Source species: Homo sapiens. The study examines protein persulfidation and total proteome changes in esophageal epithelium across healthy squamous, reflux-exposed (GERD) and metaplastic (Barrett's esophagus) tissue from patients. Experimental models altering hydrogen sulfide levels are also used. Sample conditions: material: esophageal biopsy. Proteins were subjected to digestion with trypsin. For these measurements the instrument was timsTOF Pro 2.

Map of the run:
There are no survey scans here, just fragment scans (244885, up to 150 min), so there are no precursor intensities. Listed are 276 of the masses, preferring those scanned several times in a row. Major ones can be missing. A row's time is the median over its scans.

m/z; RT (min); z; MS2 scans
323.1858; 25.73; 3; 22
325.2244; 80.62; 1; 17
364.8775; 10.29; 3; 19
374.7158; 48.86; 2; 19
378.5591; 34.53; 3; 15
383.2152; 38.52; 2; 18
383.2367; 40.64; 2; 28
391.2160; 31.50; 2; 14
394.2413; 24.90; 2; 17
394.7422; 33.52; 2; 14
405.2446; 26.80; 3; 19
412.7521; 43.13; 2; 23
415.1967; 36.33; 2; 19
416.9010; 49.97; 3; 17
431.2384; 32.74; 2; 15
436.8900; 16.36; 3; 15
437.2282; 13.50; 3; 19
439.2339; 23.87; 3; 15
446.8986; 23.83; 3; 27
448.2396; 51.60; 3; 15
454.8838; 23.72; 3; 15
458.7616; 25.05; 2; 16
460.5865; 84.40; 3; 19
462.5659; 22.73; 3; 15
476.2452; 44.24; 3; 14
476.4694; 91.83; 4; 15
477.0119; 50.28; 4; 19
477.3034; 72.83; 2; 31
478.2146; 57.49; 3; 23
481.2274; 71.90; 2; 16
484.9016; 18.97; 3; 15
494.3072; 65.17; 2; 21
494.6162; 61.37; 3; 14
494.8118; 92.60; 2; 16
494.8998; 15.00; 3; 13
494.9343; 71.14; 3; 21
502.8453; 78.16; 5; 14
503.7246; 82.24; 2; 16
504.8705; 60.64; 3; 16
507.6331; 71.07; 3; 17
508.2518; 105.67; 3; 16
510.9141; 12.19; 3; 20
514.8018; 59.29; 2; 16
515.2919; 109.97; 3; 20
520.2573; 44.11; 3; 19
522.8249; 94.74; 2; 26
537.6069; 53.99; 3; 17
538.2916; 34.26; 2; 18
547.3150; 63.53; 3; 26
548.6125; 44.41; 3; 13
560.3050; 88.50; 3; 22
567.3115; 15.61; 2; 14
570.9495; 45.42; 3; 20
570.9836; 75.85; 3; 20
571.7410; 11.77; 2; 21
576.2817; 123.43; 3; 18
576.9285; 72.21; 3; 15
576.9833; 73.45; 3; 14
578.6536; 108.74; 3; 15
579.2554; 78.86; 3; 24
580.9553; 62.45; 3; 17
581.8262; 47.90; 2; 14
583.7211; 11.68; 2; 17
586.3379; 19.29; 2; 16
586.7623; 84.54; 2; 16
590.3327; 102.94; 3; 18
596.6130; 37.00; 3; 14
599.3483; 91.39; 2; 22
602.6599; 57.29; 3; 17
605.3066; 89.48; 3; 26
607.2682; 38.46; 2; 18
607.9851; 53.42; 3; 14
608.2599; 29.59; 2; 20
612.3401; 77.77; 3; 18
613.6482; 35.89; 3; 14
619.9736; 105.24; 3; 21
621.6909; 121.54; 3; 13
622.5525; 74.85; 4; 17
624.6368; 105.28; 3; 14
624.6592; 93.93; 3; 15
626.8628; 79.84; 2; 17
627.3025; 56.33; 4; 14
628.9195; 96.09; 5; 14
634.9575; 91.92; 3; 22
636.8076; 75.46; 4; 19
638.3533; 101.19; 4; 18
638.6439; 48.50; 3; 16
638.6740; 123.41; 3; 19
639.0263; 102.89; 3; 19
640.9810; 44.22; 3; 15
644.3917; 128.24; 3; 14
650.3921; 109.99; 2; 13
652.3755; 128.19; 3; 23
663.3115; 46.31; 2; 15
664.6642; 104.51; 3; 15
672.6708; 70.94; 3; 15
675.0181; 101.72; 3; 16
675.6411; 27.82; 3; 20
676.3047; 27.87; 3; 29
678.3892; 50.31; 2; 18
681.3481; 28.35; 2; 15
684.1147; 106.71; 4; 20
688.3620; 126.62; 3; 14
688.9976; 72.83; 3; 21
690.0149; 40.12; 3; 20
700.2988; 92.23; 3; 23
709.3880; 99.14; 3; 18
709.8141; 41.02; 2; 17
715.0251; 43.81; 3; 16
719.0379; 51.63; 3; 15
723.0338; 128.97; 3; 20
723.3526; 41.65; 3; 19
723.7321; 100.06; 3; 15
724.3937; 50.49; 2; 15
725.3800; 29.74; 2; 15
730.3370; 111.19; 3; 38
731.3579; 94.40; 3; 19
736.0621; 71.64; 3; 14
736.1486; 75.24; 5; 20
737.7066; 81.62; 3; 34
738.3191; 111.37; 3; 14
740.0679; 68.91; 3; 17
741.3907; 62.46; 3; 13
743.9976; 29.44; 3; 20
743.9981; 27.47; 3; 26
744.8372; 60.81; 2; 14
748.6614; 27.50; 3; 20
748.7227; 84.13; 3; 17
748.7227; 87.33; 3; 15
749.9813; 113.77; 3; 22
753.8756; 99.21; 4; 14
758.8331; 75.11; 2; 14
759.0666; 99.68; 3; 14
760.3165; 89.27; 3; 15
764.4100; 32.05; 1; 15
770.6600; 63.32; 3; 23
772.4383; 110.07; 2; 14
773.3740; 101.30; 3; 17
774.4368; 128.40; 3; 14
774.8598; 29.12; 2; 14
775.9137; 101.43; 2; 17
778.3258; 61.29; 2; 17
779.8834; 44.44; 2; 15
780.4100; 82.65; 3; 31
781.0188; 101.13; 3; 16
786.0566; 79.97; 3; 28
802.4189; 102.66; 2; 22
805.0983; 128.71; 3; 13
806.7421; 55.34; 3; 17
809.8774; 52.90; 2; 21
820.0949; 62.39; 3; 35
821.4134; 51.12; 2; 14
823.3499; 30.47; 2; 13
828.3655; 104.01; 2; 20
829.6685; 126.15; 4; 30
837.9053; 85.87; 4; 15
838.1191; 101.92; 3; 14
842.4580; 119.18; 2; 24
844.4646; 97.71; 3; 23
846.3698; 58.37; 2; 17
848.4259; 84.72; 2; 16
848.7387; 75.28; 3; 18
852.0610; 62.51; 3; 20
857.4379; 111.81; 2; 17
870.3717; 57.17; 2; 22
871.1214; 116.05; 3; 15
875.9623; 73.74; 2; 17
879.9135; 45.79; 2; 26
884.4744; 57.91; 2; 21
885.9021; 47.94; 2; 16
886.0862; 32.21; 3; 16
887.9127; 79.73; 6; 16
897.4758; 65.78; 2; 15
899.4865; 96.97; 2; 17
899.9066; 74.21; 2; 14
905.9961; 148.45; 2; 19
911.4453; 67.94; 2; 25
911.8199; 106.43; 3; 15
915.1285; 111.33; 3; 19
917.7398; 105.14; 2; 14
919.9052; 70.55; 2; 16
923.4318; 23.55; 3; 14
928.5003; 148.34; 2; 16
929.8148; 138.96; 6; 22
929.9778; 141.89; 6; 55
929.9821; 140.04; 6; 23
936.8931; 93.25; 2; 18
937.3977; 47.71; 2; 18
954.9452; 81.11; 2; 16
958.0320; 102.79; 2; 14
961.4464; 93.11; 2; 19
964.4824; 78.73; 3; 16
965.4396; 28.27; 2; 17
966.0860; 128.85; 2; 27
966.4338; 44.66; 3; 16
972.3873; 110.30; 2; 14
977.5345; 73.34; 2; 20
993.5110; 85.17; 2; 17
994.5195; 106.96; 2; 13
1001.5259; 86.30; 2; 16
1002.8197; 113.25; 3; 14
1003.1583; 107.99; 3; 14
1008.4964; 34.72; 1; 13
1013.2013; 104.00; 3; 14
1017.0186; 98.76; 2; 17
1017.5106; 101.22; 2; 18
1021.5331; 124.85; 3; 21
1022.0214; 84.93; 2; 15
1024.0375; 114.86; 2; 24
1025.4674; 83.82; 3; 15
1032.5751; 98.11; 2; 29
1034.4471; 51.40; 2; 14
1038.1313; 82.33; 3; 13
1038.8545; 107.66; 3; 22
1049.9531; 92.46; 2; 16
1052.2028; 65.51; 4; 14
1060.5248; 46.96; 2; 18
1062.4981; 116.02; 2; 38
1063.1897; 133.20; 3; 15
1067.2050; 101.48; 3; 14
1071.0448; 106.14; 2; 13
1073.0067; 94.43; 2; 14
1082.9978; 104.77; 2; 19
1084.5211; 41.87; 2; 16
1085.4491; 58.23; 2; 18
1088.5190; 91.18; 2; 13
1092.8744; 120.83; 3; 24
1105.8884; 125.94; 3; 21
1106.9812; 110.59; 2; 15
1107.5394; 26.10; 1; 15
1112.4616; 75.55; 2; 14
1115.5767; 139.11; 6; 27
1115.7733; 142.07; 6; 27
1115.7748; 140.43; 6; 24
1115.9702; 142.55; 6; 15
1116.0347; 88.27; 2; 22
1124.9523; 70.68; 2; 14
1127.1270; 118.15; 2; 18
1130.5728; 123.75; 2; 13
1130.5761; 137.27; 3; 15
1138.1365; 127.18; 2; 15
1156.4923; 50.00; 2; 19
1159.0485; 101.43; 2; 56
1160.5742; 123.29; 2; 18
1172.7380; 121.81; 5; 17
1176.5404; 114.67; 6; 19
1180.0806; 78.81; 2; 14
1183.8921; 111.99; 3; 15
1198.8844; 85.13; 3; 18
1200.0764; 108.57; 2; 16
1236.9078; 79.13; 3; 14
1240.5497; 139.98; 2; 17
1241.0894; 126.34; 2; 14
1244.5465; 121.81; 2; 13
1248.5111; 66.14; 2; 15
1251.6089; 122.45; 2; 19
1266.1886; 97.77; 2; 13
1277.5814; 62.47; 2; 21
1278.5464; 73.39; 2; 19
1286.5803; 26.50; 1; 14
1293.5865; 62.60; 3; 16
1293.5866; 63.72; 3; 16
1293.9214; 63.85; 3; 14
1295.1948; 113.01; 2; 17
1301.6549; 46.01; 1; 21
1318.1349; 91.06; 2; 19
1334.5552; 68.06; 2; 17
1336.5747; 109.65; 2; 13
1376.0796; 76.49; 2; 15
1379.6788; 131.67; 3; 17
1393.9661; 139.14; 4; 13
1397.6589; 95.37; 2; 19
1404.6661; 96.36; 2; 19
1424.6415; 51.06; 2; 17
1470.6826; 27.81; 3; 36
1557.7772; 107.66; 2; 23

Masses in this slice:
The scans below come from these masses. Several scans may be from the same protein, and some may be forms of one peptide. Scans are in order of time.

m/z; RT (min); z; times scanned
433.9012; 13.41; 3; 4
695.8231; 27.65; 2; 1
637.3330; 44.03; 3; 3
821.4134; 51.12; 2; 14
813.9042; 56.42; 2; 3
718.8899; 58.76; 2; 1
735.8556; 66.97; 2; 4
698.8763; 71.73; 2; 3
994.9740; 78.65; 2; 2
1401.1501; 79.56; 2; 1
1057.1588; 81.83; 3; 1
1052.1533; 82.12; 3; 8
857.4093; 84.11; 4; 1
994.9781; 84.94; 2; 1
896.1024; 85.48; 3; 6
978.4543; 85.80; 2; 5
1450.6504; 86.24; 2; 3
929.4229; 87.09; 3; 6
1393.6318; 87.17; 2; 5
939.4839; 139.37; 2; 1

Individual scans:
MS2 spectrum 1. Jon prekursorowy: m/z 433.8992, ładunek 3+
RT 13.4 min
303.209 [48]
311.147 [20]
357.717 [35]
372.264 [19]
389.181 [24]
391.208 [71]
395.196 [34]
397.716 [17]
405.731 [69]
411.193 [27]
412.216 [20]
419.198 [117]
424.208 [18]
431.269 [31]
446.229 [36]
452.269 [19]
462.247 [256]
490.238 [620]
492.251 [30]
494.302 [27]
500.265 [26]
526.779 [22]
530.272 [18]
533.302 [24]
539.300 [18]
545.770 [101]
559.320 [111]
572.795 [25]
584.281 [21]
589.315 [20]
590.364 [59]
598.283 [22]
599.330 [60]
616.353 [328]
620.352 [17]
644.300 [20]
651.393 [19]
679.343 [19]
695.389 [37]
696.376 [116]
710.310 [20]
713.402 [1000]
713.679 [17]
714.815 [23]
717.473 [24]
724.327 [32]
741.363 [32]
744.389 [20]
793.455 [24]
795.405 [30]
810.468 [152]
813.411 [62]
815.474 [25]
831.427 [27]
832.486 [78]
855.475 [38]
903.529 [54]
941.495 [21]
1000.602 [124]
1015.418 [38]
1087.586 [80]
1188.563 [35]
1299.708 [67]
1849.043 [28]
Hits:
- RDFAPPGQQKR | 0.99
Labelled peaks: 303.209 [y2] | 431.269 [y3] | 559.320 [y4] | 616.353 [y5] | 713.402 [y6] | 810.468 [y7] | 405.731 [y7 2+] | 419.198 [b3] | 490.238 [b4] | 741.363 [b7] | 599.330 [y5-NH3] | 696.376 [y6-NH3] | 724.327 [b7-NH3] | 391.208 [a3] | 411.193 [internal-PGQQ]

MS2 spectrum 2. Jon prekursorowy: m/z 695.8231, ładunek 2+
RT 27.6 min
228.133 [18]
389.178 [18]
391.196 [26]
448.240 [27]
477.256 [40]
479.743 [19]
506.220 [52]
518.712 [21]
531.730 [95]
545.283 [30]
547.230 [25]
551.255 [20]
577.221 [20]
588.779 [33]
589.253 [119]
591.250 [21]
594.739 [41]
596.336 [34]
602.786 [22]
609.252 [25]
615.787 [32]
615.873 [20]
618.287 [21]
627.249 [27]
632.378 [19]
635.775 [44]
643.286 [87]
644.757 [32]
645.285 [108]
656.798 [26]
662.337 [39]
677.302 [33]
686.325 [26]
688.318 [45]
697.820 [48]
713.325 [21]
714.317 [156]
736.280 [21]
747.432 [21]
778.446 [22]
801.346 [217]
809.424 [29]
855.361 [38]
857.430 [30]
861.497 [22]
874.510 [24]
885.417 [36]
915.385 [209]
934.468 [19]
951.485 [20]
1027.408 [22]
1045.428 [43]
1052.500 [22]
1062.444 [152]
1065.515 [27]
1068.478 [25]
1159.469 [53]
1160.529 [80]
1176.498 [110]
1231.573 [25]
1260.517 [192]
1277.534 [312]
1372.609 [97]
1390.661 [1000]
Hits:
- ITNFNSAHDTDR | 0.99
Labelled peaks: 391.196 [y3] | 506.220 [y4] | 643.286 [y5] | 714.317 [y6] | 801.346 [y7] | 915.385 [y8] | 1062.444 [y9] | 531.730 [y9 2+] | 1176.498 [y10] | 1277.534 [y11] | 885.417 [b8] | 551.255 [b10 2+] | 1045.428 [y9-NH3] | 1159.469 [y10-NH3] | 1260.517 [y11-NH3]

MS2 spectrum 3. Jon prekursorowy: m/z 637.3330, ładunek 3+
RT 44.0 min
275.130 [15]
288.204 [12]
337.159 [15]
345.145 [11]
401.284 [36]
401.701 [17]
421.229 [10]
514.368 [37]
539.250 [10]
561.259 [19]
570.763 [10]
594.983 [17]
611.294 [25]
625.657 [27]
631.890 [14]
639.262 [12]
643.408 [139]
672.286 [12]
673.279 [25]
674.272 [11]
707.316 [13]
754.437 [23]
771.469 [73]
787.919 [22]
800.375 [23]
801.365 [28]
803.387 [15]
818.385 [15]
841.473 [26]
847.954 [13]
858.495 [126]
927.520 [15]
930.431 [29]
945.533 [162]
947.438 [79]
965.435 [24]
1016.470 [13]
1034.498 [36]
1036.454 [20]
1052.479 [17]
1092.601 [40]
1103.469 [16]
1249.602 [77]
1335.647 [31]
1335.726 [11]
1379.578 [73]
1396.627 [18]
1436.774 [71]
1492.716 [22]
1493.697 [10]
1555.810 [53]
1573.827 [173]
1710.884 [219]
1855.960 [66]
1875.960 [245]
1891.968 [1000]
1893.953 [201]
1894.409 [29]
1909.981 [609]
Hits:
- QAHHTDKFSSQELILR | 0.99
Labelled peaks: 288.204 [y2] | 401.284 [y3] | 514.368 [y4] | 643.408 [y5] | 771.469 [y6] | 858.495 [y7] | 945.533 [y8] | 1092.601 [y9] | 1335.726 [y11] | 1436.774 [y12] | 1573.827 [y13] | 1710.884 [y14] | 337.159 [b3] | 818.385 [b7] | 1052.479 [b9] | 1396.627 [b12] | 754.437 [y6-NH3] | 841.473 [y7-NH3] | 927.520 [y8-H2O] | 1555.810 [y13-H2O] | 672.286 [b6-H2O] | 673.279 [b6-NH3] | 800.375 [b7-H2O] | 801.365 [b7-NH3] | 947.438 [b8-H2O] | 1034.498 [b9-H2O] | 561.259 [b10-H2O 2+] | 1379.578 [b12-NH3] | 803.387 [b14-NH3 2+] | 1909.981 [precursor]

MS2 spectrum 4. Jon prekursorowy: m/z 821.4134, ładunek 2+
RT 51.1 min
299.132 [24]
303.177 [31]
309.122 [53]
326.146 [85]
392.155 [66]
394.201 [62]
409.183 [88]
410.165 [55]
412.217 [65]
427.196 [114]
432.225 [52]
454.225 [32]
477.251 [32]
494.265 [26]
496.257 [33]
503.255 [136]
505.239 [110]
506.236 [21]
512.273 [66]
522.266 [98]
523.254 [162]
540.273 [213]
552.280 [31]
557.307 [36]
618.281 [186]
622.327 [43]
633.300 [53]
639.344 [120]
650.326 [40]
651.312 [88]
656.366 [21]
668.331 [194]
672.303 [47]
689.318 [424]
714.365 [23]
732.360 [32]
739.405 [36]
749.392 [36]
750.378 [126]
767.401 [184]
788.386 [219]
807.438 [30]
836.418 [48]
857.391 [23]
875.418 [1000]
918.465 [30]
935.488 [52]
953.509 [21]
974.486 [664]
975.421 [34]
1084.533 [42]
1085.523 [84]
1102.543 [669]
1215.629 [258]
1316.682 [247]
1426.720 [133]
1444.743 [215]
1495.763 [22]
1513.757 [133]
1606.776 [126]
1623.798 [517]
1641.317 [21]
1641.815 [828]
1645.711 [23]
Hits:
- [Gln->pyro-Glu]-QRASLETAIADAEQR | 0.99
Labelled peaks: 303.177 [y2] | 432.225 [y3] | 503.255 [y4] | 618.281 [y5] | 689.318 [y6] | 974.486 [y9] | 668.331 [b6] | 953.509 [b9] | 477.251 [b9 2+] | 672.303 [y6-NH3] | 1085.523 [y10-H2O] | 1513.757 [y14-NH3] | 409.183 [b4-NH3] | 522.266 [b5-NH3] | 650.326 [b6-H2O] | 651.312 [b6-NH3] | 935.488 [b9-H2O] | 1641.815 [precursor]

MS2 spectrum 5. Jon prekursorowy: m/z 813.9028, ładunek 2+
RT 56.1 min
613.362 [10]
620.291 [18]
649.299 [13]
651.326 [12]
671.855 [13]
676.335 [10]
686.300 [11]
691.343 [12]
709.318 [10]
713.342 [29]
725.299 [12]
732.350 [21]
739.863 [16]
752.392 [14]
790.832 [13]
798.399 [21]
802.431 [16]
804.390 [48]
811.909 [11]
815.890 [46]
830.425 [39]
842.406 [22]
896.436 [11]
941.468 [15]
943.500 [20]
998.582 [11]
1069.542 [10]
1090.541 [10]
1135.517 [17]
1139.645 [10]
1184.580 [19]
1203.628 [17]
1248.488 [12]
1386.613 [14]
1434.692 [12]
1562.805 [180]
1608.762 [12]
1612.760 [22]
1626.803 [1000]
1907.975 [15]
Hits: no peptide assigned

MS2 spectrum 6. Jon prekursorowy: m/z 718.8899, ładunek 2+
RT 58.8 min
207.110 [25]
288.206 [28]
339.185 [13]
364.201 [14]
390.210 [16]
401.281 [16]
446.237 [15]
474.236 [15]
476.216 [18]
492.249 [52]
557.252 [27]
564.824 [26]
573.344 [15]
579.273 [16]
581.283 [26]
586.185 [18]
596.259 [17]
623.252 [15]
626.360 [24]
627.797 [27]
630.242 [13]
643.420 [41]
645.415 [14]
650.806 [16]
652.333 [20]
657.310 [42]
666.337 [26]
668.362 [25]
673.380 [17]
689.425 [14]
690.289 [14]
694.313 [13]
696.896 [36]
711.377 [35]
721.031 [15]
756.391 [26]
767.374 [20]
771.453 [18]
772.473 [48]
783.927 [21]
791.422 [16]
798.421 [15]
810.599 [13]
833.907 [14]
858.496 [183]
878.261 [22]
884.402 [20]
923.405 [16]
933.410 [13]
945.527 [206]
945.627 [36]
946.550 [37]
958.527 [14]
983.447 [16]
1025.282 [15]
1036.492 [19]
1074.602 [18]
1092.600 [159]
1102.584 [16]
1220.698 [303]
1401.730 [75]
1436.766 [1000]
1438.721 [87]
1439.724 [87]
Relative to scan 3, the neutral mass is about 473.21 Da lighter. Recurring here: that scan's y2, y3, y5, y6, y7, y8 and y9. Moved by the same mass: scan 3's b9 to 579.273 (b5 here), b12 to 923.405 (b8 here).
Hits:
- TDKFSSQELILR | 0.99
Labelled peaks: 288.206 [y2] | 401.281 [y3] | 643.420 [y5] | 771.453 [y6] | 858.496 [y7] | 945.527 [y8] | 1092.600 [y9] | 1220.698 [y10] | 668.362 [y11 2+] | 492.249 [b4] | 579.273 [b5] | 923.405 [b8] | 1036.492 [b9] | 1074.602 [y9-H2O] | 474.236 [b4-H2O] | 1436.766 [precursor]

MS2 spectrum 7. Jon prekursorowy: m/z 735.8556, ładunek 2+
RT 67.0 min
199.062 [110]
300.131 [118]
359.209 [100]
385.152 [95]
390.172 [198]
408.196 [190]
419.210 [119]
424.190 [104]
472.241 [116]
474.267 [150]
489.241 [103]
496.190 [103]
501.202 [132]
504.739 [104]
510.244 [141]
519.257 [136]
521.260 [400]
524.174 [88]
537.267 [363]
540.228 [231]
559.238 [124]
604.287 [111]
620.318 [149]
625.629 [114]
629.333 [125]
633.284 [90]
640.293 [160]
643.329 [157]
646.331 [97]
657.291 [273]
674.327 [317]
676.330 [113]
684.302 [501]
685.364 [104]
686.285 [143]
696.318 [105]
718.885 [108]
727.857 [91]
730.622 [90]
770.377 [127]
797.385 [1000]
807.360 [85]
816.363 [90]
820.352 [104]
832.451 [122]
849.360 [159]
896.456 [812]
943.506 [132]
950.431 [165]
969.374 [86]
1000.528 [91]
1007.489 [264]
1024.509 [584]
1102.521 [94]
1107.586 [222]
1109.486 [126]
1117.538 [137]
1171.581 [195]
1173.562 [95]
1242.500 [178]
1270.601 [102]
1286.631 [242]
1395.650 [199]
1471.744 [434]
Hits:
- GQNFQVLM[Oxidation]IM[Dioxidation]NK | 0.85
- other | 0.15
Labelled peaks: 424.190 [y3] | 537.267 [y4] | 684.302 [y5] | 797.385 [y6] | 896.456 [y7] | 1024.509 [y8] | 1171.581 [y9] | 643.329 [y10 2+] | 300.131 [b3] | 674.327 [b6] | 519.257 [y4-H2O] | 1007.489 [y8-NH3] | 1107.586 [y9-CH4SO] | 657.291 [b6-NH3] | 770.377 [b7-NH3] | 646.331 [a6] | 489.241 [internal-NFQV]

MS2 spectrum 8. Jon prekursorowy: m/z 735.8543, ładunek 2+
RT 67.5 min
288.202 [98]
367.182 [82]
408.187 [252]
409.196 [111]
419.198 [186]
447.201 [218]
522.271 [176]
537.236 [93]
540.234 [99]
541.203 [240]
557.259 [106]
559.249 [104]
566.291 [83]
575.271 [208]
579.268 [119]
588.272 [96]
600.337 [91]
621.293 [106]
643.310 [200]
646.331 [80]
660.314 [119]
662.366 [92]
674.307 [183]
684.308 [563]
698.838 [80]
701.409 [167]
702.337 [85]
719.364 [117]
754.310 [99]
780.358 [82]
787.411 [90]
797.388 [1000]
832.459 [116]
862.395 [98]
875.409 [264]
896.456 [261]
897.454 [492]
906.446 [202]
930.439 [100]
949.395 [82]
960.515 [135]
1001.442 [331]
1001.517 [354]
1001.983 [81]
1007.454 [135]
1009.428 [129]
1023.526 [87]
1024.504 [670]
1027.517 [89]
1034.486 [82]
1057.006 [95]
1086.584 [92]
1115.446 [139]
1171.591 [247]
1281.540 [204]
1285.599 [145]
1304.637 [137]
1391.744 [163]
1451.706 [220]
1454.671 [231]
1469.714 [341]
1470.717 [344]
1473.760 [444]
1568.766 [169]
Same precursor as scan 7. A modification may sit on another residue here, which would move the fragments between the two sites. The peaks in common include that scan's y5, y6, y7, y8 and y9.
Hits:
- GQNFQVLM[Dioxidation]IM[Oxidation]NK | 0.85
- other | 0.15
Labelled peaks: 408.187 [y3] | 684.308 [y5] | 797.388 [y6] | 896.456 [y7] | 1024.504 [y8] | 1171.591 [y9] | 643.310 [y10 2+] | 447.201 [b4] | 787.411 [b7] | 780.358 [y6-NH3] | 832.459 [y7-CH4SO] | 960.515 [y8-CH4SO] | 698.838 [y11-NH3 2+] | 537.236 [internal-LM[Dioxidation]IM[Oxidation]]

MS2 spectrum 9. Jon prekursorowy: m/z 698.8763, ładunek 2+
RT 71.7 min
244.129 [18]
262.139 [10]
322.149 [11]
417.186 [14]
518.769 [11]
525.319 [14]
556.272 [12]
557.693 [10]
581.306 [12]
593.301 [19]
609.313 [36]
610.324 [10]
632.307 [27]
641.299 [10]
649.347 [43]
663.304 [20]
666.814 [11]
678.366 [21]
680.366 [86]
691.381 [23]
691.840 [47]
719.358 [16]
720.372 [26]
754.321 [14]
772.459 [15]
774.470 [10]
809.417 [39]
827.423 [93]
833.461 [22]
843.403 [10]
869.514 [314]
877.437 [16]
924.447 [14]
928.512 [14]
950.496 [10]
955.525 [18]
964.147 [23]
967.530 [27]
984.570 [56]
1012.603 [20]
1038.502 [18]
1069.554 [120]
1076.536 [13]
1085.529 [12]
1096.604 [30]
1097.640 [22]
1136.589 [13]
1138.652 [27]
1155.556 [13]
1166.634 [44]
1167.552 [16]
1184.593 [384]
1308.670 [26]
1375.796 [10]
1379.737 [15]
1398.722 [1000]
Hits:
- VLNDKFASFIDK | 0.99
Labelled peaks: 262.139 [y2] | 609.313 [y5] | 680.366 [y6] | 827.423 [y7] | 955.525 [y8] | 1184.593 [y10] | 649.347 [y11 2+] | 244.129 [y2-H2O] | 809.417 [y7-H2O] | 1167.552 [y10-NH3]

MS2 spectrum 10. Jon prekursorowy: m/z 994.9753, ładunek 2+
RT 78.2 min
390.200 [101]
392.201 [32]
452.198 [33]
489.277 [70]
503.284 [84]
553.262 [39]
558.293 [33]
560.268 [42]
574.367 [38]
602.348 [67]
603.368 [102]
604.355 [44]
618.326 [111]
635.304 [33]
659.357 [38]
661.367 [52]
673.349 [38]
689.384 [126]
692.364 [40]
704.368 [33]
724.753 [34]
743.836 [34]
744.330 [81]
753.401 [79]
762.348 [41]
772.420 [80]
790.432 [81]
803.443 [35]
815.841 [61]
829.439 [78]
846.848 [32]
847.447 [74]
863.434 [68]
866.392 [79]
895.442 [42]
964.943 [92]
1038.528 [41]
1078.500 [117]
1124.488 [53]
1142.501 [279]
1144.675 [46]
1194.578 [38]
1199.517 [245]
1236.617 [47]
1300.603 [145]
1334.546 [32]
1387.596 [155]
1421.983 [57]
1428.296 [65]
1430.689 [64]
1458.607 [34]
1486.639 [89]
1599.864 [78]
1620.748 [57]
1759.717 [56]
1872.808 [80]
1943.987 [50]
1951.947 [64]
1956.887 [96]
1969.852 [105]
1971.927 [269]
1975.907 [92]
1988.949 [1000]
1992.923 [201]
Hits:
- LEFIVSTGP[Oxidation]YPSESAM[Oxidation]TK | 0.35
- other | 0.65
Labelled peaks: 553.262 [y5] | 866.392 [y8] | 1142.501 [y10] | 1199.517 [y11] | 1387.596 [y13] | 743.836 [y14 2+] | 390.200 [b3] | 503.284 [b4] | 602.348 [b5] | 689.384 [b6] | 790.432 [b7] | 847.447 [b8] | 1078.500 [y10-CH4SO] | 1124.488 [y10-H2O] | 772.420 [b7-H2O] | 829.439 [b8-H2O] | 1988.949 [precursor]

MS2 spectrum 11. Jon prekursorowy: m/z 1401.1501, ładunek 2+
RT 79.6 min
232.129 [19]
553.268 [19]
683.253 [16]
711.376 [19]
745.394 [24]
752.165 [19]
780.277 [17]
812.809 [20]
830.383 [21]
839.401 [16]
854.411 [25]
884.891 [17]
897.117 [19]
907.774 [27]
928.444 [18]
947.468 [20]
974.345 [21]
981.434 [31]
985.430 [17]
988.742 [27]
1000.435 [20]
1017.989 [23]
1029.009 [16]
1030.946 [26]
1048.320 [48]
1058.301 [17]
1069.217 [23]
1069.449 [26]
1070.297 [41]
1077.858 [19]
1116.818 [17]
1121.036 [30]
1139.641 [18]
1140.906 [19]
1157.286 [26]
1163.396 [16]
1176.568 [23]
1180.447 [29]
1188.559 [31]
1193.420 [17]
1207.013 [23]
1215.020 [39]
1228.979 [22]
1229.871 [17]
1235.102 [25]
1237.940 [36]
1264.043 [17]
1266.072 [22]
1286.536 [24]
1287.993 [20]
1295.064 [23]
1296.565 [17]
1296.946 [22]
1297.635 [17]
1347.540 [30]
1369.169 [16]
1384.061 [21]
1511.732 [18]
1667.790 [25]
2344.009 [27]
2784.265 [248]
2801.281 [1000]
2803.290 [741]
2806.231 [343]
Hits:
- VLSAM[Oxidation]INSNDDNGVLAGNW[Oxidation]SGTYTGGR | 0.35
- other | 0.65
Labelled peaks: 553.268 [y5] | 1000.435 [y9] | 1511.732 [y15] | 985.430 [y19 2+] | 1295.064 [y25 2+] | 745.394 [b7] | 1207.013 [y23-H2O 2+] | 1286.536 [y25-NH3 2+] | 928.444 [b9-H2O] | 2801.281 [precursor]

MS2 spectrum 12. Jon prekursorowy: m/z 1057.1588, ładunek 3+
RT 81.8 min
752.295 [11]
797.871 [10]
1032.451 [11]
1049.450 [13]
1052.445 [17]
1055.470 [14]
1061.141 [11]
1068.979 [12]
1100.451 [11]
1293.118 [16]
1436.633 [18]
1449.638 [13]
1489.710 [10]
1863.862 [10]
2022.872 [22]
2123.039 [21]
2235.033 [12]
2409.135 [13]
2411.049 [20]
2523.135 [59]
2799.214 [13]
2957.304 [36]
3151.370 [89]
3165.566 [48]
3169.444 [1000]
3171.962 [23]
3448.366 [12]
Hits:
- VLSAM[Dioxidation]INSNDDNGVLAGNWSGTYTGGRDPR | 0.35
- other | 0.65
Labelled peaks: 797.871 [y15 2+] | 2523.135 [y24] | 2799.214 [y26] | 2957.304 [y28] | 1449.638 [b28 2+] | 3169.444 [precursor]

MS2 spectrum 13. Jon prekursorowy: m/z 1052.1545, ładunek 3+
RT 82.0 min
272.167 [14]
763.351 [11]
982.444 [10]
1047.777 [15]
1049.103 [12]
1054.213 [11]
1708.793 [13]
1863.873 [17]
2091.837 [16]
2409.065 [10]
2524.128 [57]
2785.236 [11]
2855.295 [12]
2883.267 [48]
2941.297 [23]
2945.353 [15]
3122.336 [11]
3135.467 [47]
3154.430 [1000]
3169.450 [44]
Hits: none found

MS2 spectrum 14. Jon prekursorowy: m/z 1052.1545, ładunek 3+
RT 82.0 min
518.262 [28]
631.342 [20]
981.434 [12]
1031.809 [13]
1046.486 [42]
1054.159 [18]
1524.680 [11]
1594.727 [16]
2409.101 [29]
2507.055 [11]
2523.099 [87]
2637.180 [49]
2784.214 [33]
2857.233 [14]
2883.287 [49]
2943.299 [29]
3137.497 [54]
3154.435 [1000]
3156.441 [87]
Hits:
- VLSAM[Oxidation]INSNDDN[Deamidated]GVLAGNWSGTYTGGRDPR | 0.30
- VLSAM[Oxidation]IN[Deamidated]SNDDNGVLAGNWSGTYTGGRDPR | 0.10
- VLSAM[Oxidation]INSN[Deamidated]DDNGVLAGNWSGTYTGGRDPR | 0.05
- VLSAM[Oxidation]INSNDDNGVLAGN[Deamidated]WSGTYTGGRDPR | 0.05
- other | 0.50
Labelled peaks under the best match: 1594.727 [y15] | 2637.180 [y25] | 2784.214 [y26] | 981.434 [y28 3+] | 518.262 [b5] | 631.342 [b6] | 2883.287 [b28] | 2507.055 [y24-NH3] | 3154.435 [precursor]

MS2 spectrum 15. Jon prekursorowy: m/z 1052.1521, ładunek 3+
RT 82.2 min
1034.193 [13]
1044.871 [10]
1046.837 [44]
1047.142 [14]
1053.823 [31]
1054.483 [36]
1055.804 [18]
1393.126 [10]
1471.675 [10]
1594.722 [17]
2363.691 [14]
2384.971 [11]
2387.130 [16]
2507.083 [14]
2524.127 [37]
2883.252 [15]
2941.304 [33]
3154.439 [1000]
Hits:
- VLSAM[Oxidation]INSNDDN[Deamidated]GVLAGNWSGTYTGGRDPR | 0.35
- VLSAM[Oxidation]IN[Deamidated]SNDDNGVLAGNWSGTYTGGRDPR | 0.10
- VLSAM[Oxidation]INSN[Deamidated]DDNGVLAGNWSGTYTGGRDPR | 0.05
- other | 0.50
Labelled peaks under the best match: 1594.722 [y15] | 2524.127 [y24] | 1471.675 [y28 2+] | 2883.252 [b28] | 2507.083 [y24-NH3] | 3154.439 [precursor]

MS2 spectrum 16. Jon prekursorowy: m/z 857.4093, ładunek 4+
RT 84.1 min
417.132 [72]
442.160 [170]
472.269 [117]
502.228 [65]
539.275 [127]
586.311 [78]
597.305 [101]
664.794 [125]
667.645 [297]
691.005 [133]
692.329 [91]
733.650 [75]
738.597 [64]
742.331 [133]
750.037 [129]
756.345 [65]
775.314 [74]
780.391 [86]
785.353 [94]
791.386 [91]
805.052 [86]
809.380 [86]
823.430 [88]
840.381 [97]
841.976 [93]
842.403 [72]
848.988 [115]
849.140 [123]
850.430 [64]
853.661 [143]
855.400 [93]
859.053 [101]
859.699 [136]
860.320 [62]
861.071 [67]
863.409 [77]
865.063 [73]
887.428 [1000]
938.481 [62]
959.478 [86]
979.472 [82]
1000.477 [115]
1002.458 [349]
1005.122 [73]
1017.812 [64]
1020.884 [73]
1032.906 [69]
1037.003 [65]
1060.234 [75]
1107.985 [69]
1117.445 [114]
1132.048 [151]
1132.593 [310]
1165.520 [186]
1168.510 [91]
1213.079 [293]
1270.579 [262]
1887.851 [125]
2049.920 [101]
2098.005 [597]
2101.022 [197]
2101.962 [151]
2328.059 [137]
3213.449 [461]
Hits:
- VITNFNSAHDTDRNLSVDVYYDPM[Oxidation]GNPLDK | 0.90
Labelled peaks: 472.269 [y4] | 586.311 [y5] | 887.428 [y8] | 1002.458 [y9] | 1165.520 [y10] | 664.794 [y11 2+] | 2328.059 [y20] | 1000.477 [b18 2+] | 1213.079 [b21 2+] | 1270.579 [b22 2+] | 823.430 [y8-CH4SO] | 442.160 [internal-YYD]

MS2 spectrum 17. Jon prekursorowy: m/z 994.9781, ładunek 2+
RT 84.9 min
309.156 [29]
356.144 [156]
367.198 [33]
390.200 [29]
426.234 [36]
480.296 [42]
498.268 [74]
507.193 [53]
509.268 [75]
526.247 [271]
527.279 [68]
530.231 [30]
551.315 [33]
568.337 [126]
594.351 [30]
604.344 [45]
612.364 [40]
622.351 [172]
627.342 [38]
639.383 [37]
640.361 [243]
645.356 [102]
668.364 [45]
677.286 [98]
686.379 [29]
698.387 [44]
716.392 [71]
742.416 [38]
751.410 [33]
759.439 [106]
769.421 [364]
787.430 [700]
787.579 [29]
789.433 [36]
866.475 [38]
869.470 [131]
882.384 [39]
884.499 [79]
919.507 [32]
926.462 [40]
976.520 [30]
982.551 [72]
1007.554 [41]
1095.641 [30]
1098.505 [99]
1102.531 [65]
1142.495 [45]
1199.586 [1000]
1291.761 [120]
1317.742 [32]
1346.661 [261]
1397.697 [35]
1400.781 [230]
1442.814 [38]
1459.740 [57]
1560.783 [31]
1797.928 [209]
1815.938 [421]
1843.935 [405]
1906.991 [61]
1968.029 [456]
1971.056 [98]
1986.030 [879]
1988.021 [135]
Hits: unknown

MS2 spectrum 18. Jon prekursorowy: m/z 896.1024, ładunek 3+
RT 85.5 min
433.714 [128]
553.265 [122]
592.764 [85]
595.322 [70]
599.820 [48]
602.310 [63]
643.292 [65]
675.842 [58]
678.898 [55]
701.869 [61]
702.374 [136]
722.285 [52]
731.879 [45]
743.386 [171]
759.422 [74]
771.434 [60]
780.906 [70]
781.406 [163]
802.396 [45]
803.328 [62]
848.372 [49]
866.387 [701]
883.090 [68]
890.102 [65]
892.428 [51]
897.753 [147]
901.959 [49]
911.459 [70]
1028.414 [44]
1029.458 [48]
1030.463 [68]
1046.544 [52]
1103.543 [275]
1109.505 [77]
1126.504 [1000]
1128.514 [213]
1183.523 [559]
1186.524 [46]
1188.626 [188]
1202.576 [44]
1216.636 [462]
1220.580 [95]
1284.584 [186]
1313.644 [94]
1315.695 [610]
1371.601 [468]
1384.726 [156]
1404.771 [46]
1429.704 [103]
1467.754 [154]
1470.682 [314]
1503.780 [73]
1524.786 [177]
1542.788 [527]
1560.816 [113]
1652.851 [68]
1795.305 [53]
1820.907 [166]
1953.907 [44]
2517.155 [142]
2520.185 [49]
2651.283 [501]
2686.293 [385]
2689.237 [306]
Hits:
- GLGSNERLEFIVSTGPYPSESAM[Oxidation]TK | 0.90
Labelled peaks: 553.265 [y5] | 866.387 [y8] | 1029.458 [y9] | 1126.504 [y10] | 1183.523 [y11] | 1284.584 [y12] | 1371.601 [y13] | 1470.682 [y14] | 1103.543 [b10] | 1216.636 [b11] | 1315.695 [b12] | 701.869 [b13 2+] | 1503.780 [b14] | 1560.816 [b15] | 780.906 [b15 2+] | 1820.907 [b17] | 802.396 [y8-CH4SO] | 848.372 [y8-H2O] | 1220.580 [y12-CH4SO] | 599.820 [b11-H2O 2+] | 1384.726 [b13-H2O] | 743.386 [b14-H2O 2+] | 1542.788 [b15-H2O] | 901.959 [b17-H2O 2+] | 890.102 [precursor-H2O 3+] | 2686.293 [precursor]

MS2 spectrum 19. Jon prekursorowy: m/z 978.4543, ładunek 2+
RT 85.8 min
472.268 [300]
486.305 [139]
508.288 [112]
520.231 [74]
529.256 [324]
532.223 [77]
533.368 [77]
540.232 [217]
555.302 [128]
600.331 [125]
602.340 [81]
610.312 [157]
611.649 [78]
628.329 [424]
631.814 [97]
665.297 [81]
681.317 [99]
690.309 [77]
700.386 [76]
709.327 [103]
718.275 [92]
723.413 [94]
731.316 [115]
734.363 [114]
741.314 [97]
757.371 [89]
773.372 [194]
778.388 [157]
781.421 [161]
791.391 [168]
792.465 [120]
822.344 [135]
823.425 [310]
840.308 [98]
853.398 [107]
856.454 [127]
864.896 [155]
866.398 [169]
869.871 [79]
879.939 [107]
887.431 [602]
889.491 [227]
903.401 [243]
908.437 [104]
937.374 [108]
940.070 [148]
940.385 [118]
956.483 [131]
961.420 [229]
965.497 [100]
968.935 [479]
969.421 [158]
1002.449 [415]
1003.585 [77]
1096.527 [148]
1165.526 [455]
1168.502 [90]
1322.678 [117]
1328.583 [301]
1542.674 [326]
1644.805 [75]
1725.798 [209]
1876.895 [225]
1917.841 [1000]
Against scan 16, the neutral mass is about 1470.71 Da lighter. Recurring here: that scan's y4, y8, y9 and y10.
Hits:
- NLSVDVYYDPM[Oxidation]GNPLDK | 0.99
Labelled peaks: 472.268 [y4] | 887.431 [y8] | 1002.449 [y9] | 1165.526 [y10] | 1328.583 [y11] | 1542.674 [y13] | 864.896 [y15 2+] | 529.256 [b5] | 628.329 [b6] | 791.391 [b7] | 823.425 [y8-CH4SO] | 610.312 [b6-H2O] | 773.372 [b7-H2O] | 600.331 [a6]

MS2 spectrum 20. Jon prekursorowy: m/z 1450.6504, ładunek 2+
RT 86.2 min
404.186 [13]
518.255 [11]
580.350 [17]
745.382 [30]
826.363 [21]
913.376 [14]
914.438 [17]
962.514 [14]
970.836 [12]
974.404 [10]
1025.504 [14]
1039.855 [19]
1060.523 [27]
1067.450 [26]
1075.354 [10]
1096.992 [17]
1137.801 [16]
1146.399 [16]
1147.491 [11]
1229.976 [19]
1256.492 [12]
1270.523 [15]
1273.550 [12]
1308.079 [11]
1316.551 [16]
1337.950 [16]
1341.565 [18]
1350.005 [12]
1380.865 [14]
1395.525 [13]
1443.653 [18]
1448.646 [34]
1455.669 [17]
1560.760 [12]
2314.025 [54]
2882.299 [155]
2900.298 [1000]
Hits:
- VLSAM[Oxidation]INSNDDNGVLAGNWSGTYTGGRD | 0.60
- other | 0.40
Labelled peaks: 404.186 [y4] | 826.363 [y8] | 913.376 [y9] | 1270.523 [y12] | 1341.565 [y13] | 518.255 [b5] | 745.382 [b7] | 1273.550 [b12-NH3]

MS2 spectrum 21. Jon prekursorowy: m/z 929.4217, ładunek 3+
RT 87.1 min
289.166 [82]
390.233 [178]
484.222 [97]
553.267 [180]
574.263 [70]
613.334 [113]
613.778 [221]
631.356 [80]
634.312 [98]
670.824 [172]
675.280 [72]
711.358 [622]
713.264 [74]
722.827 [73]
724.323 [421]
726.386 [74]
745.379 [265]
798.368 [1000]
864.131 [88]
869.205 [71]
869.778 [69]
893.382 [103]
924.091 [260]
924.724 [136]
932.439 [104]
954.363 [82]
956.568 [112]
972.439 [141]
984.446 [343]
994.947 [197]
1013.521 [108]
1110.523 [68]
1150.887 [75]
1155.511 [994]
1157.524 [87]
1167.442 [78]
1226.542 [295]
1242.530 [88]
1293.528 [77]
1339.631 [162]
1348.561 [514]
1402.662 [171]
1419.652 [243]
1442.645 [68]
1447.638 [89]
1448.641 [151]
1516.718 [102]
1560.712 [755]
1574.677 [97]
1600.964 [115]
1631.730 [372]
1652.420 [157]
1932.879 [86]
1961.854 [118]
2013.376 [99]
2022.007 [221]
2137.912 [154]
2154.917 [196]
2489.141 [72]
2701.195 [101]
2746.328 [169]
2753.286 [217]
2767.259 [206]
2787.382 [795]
Hits:
- VLSAM[Oxidation]INSNDDN[Deamidated]GVLAGNWSGTYTGGR | 0.70
- VLSAM[Oxidation]INSN[Deamidated]DDNGVLAGNWSGTYTGGR | 0.15
- other | 0.15
Labelled peaks under the best match: 289.166 [y3] | 553.267 [y5] | 798.368 [y8] | 984.446 [y9] | 1155.511 [y11] | 1226.542 [y12] | 613.778 [y12 2+] | 1339.631 [y13] | 631.356 [b6] | 745.379 [b7] | 1348.561 [b13] | 1447.638 [b14] | 1560.712 [b15] | 1631.730 [b16] | 484.222 [y9-NH3 2+] | 2137.912 [y21-H2O] | 613.334 [b6-H2O] | 1448.641 [b14 M+1]

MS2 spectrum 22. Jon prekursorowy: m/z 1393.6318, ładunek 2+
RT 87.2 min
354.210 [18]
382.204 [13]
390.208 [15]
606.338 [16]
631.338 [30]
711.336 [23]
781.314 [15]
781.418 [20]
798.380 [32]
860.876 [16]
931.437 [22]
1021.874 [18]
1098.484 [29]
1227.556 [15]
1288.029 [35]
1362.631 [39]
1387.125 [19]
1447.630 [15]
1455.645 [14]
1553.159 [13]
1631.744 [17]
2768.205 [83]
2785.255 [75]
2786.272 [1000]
Hits:
- VLSAM[Oxidation]INSNDDN[Deamidated]GVLAGNWSGTYTGGR | 0.60
- VLSAM[Oxidation]IN[Deamidated]SNDDNGVLAGNWSGTYTGGR | 0.15
- VLSAM[Oxidation]INSN[Deamidated]DDNGVLAGNWSGTYTGGR | 0.15
Labelled peaks under the best match: 390.208 [y4] | 711.336 [y7] | 798.380 [y8] | 1098.484 [y10] | 631.338 [b6] | 1447.630 [b14] | 1631.744 [b16]

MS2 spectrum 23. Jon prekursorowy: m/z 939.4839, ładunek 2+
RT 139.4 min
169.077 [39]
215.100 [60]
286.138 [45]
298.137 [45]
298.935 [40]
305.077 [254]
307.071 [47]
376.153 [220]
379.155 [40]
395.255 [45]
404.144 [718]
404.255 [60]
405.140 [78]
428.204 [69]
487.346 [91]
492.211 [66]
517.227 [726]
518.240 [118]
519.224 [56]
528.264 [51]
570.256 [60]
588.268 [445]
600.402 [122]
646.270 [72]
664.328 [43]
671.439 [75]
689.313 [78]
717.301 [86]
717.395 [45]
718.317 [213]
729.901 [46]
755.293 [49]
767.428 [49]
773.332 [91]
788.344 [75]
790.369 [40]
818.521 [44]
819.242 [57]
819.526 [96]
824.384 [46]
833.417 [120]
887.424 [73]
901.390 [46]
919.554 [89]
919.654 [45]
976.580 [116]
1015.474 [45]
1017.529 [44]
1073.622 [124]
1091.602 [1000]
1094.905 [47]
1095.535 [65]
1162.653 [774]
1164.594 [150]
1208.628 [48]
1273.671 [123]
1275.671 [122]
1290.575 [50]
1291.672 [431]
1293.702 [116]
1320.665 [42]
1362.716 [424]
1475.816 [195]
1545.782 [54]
Hits:
- [Acetyl]-M[Oxidation]DVLAEANGTFALNLLK | 0.99
Labelled peaks: 600.402 [y5] | 671.439 [y6] | 919.554 [y8] | 976.580 [y9] | 305.077 [b2] | 404.144 [b3] | 517.227 [b4] | 588.268 [b5] | 717.301 [b6] | 788.344 [b7] | 1273.671 [y12-NH3] | 570.256 [b5-H2O] | 376.153 [a3] | 689.313 [a6]

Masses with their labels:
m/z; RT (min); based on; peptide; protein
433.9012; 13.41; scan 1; RDFAPPGQQKR; TMEM109
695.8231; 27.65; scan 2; ITNFNSAHDTDR; TGM3
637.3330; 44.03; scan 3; QAHHTDKFSSQELILR; TGM3
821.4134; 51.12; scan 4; [Gln->pyro-Glu]-QRASLETAIADAEQR; KRT74 (or a close relative), a contaminant
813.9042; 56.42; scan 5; unknown; -
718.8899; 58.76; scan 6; TDKFSSQELILR; TGM3
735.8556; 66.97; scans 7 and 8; GQNFQVLM[Oxidation]IM[Dioxidation]NK; TGM3
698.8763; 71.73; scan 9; VLNDKFASFIDK; KRT74 (or a close relative), a contaminant
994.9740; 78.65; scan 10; LEFIVSTGP[Oxidation]YPSESAM[Oxidation]TK (only a guess); TGM3, if the peptide is right
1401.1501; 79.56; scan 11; VLSAM[Oxidation]INSNDDNGVLAGNW[Oxidation]SGTYTGGR (only a guess); TGM3, if the peptide is right
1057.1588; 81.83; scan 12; VLSAM[Dioxidation]INSNDDNGVLAGNWSGTYTGGRDPR (only a guess); TGM3, if the peptide is right
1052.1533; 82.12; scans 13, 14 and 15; VLSAM[Oxidation]INSNDDN[Deamidated]GVLAGNWSGTYTGGRDPR (only a guess); TGM3, if the peptide is right
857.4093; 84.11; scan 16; VITNFNSAHDTDRNLSVDVYYDPM[Oxidation]GNPLDK; TGM3
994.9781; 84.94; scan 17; unknown; -
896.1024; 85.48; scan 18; GLGSNERLEFIVSTGPYPSESAM[Oxidation]TK; TGM3
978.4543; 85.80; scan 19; NLSVDVYYDPM[Oxidation]GNPLDK; TGM3
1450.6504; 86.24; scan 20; VLSAM[Oxidation]INSNDDNGVLAGNWSGTYTGGRD (uncertain); TGM3, if the peptide is right
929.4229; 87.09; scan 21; VLSAM[Oxidation]INSNDDN[Deamidated]GVLAGNWSGTYTGGR (site uncertain); TGM3
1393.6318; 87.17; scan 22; VLSAM[Oxidation]INSNDDN[Deamidated]GVLAGNWSGTYTGGR (site uncertain); TGM3
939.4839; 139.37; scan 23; [Acetyl]-M[Oxidation]DVLAEANGTFALNLLK; SERPINB6

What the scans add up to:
- Scans 2, 3, 6, 7, 8, 16, 18, 19, 21 and 22: 8 peptides of Protein-glutamine gamma-glutamyltransferase E (TGM3, Q08188). These scans cover residues 18-33, 35-71, 219-245 and 293-322 of its 693 residues. Scans 10, 11, 12, 14, 15 and 20 may belong here too.
- Scans 4 and 9: 2 peptides of Keratin, type II cytoskeletal 74 (KRT74, Q7RTS7), a common contaminant. These scans cover residues 146-157 and 378-392 of its 529 residues.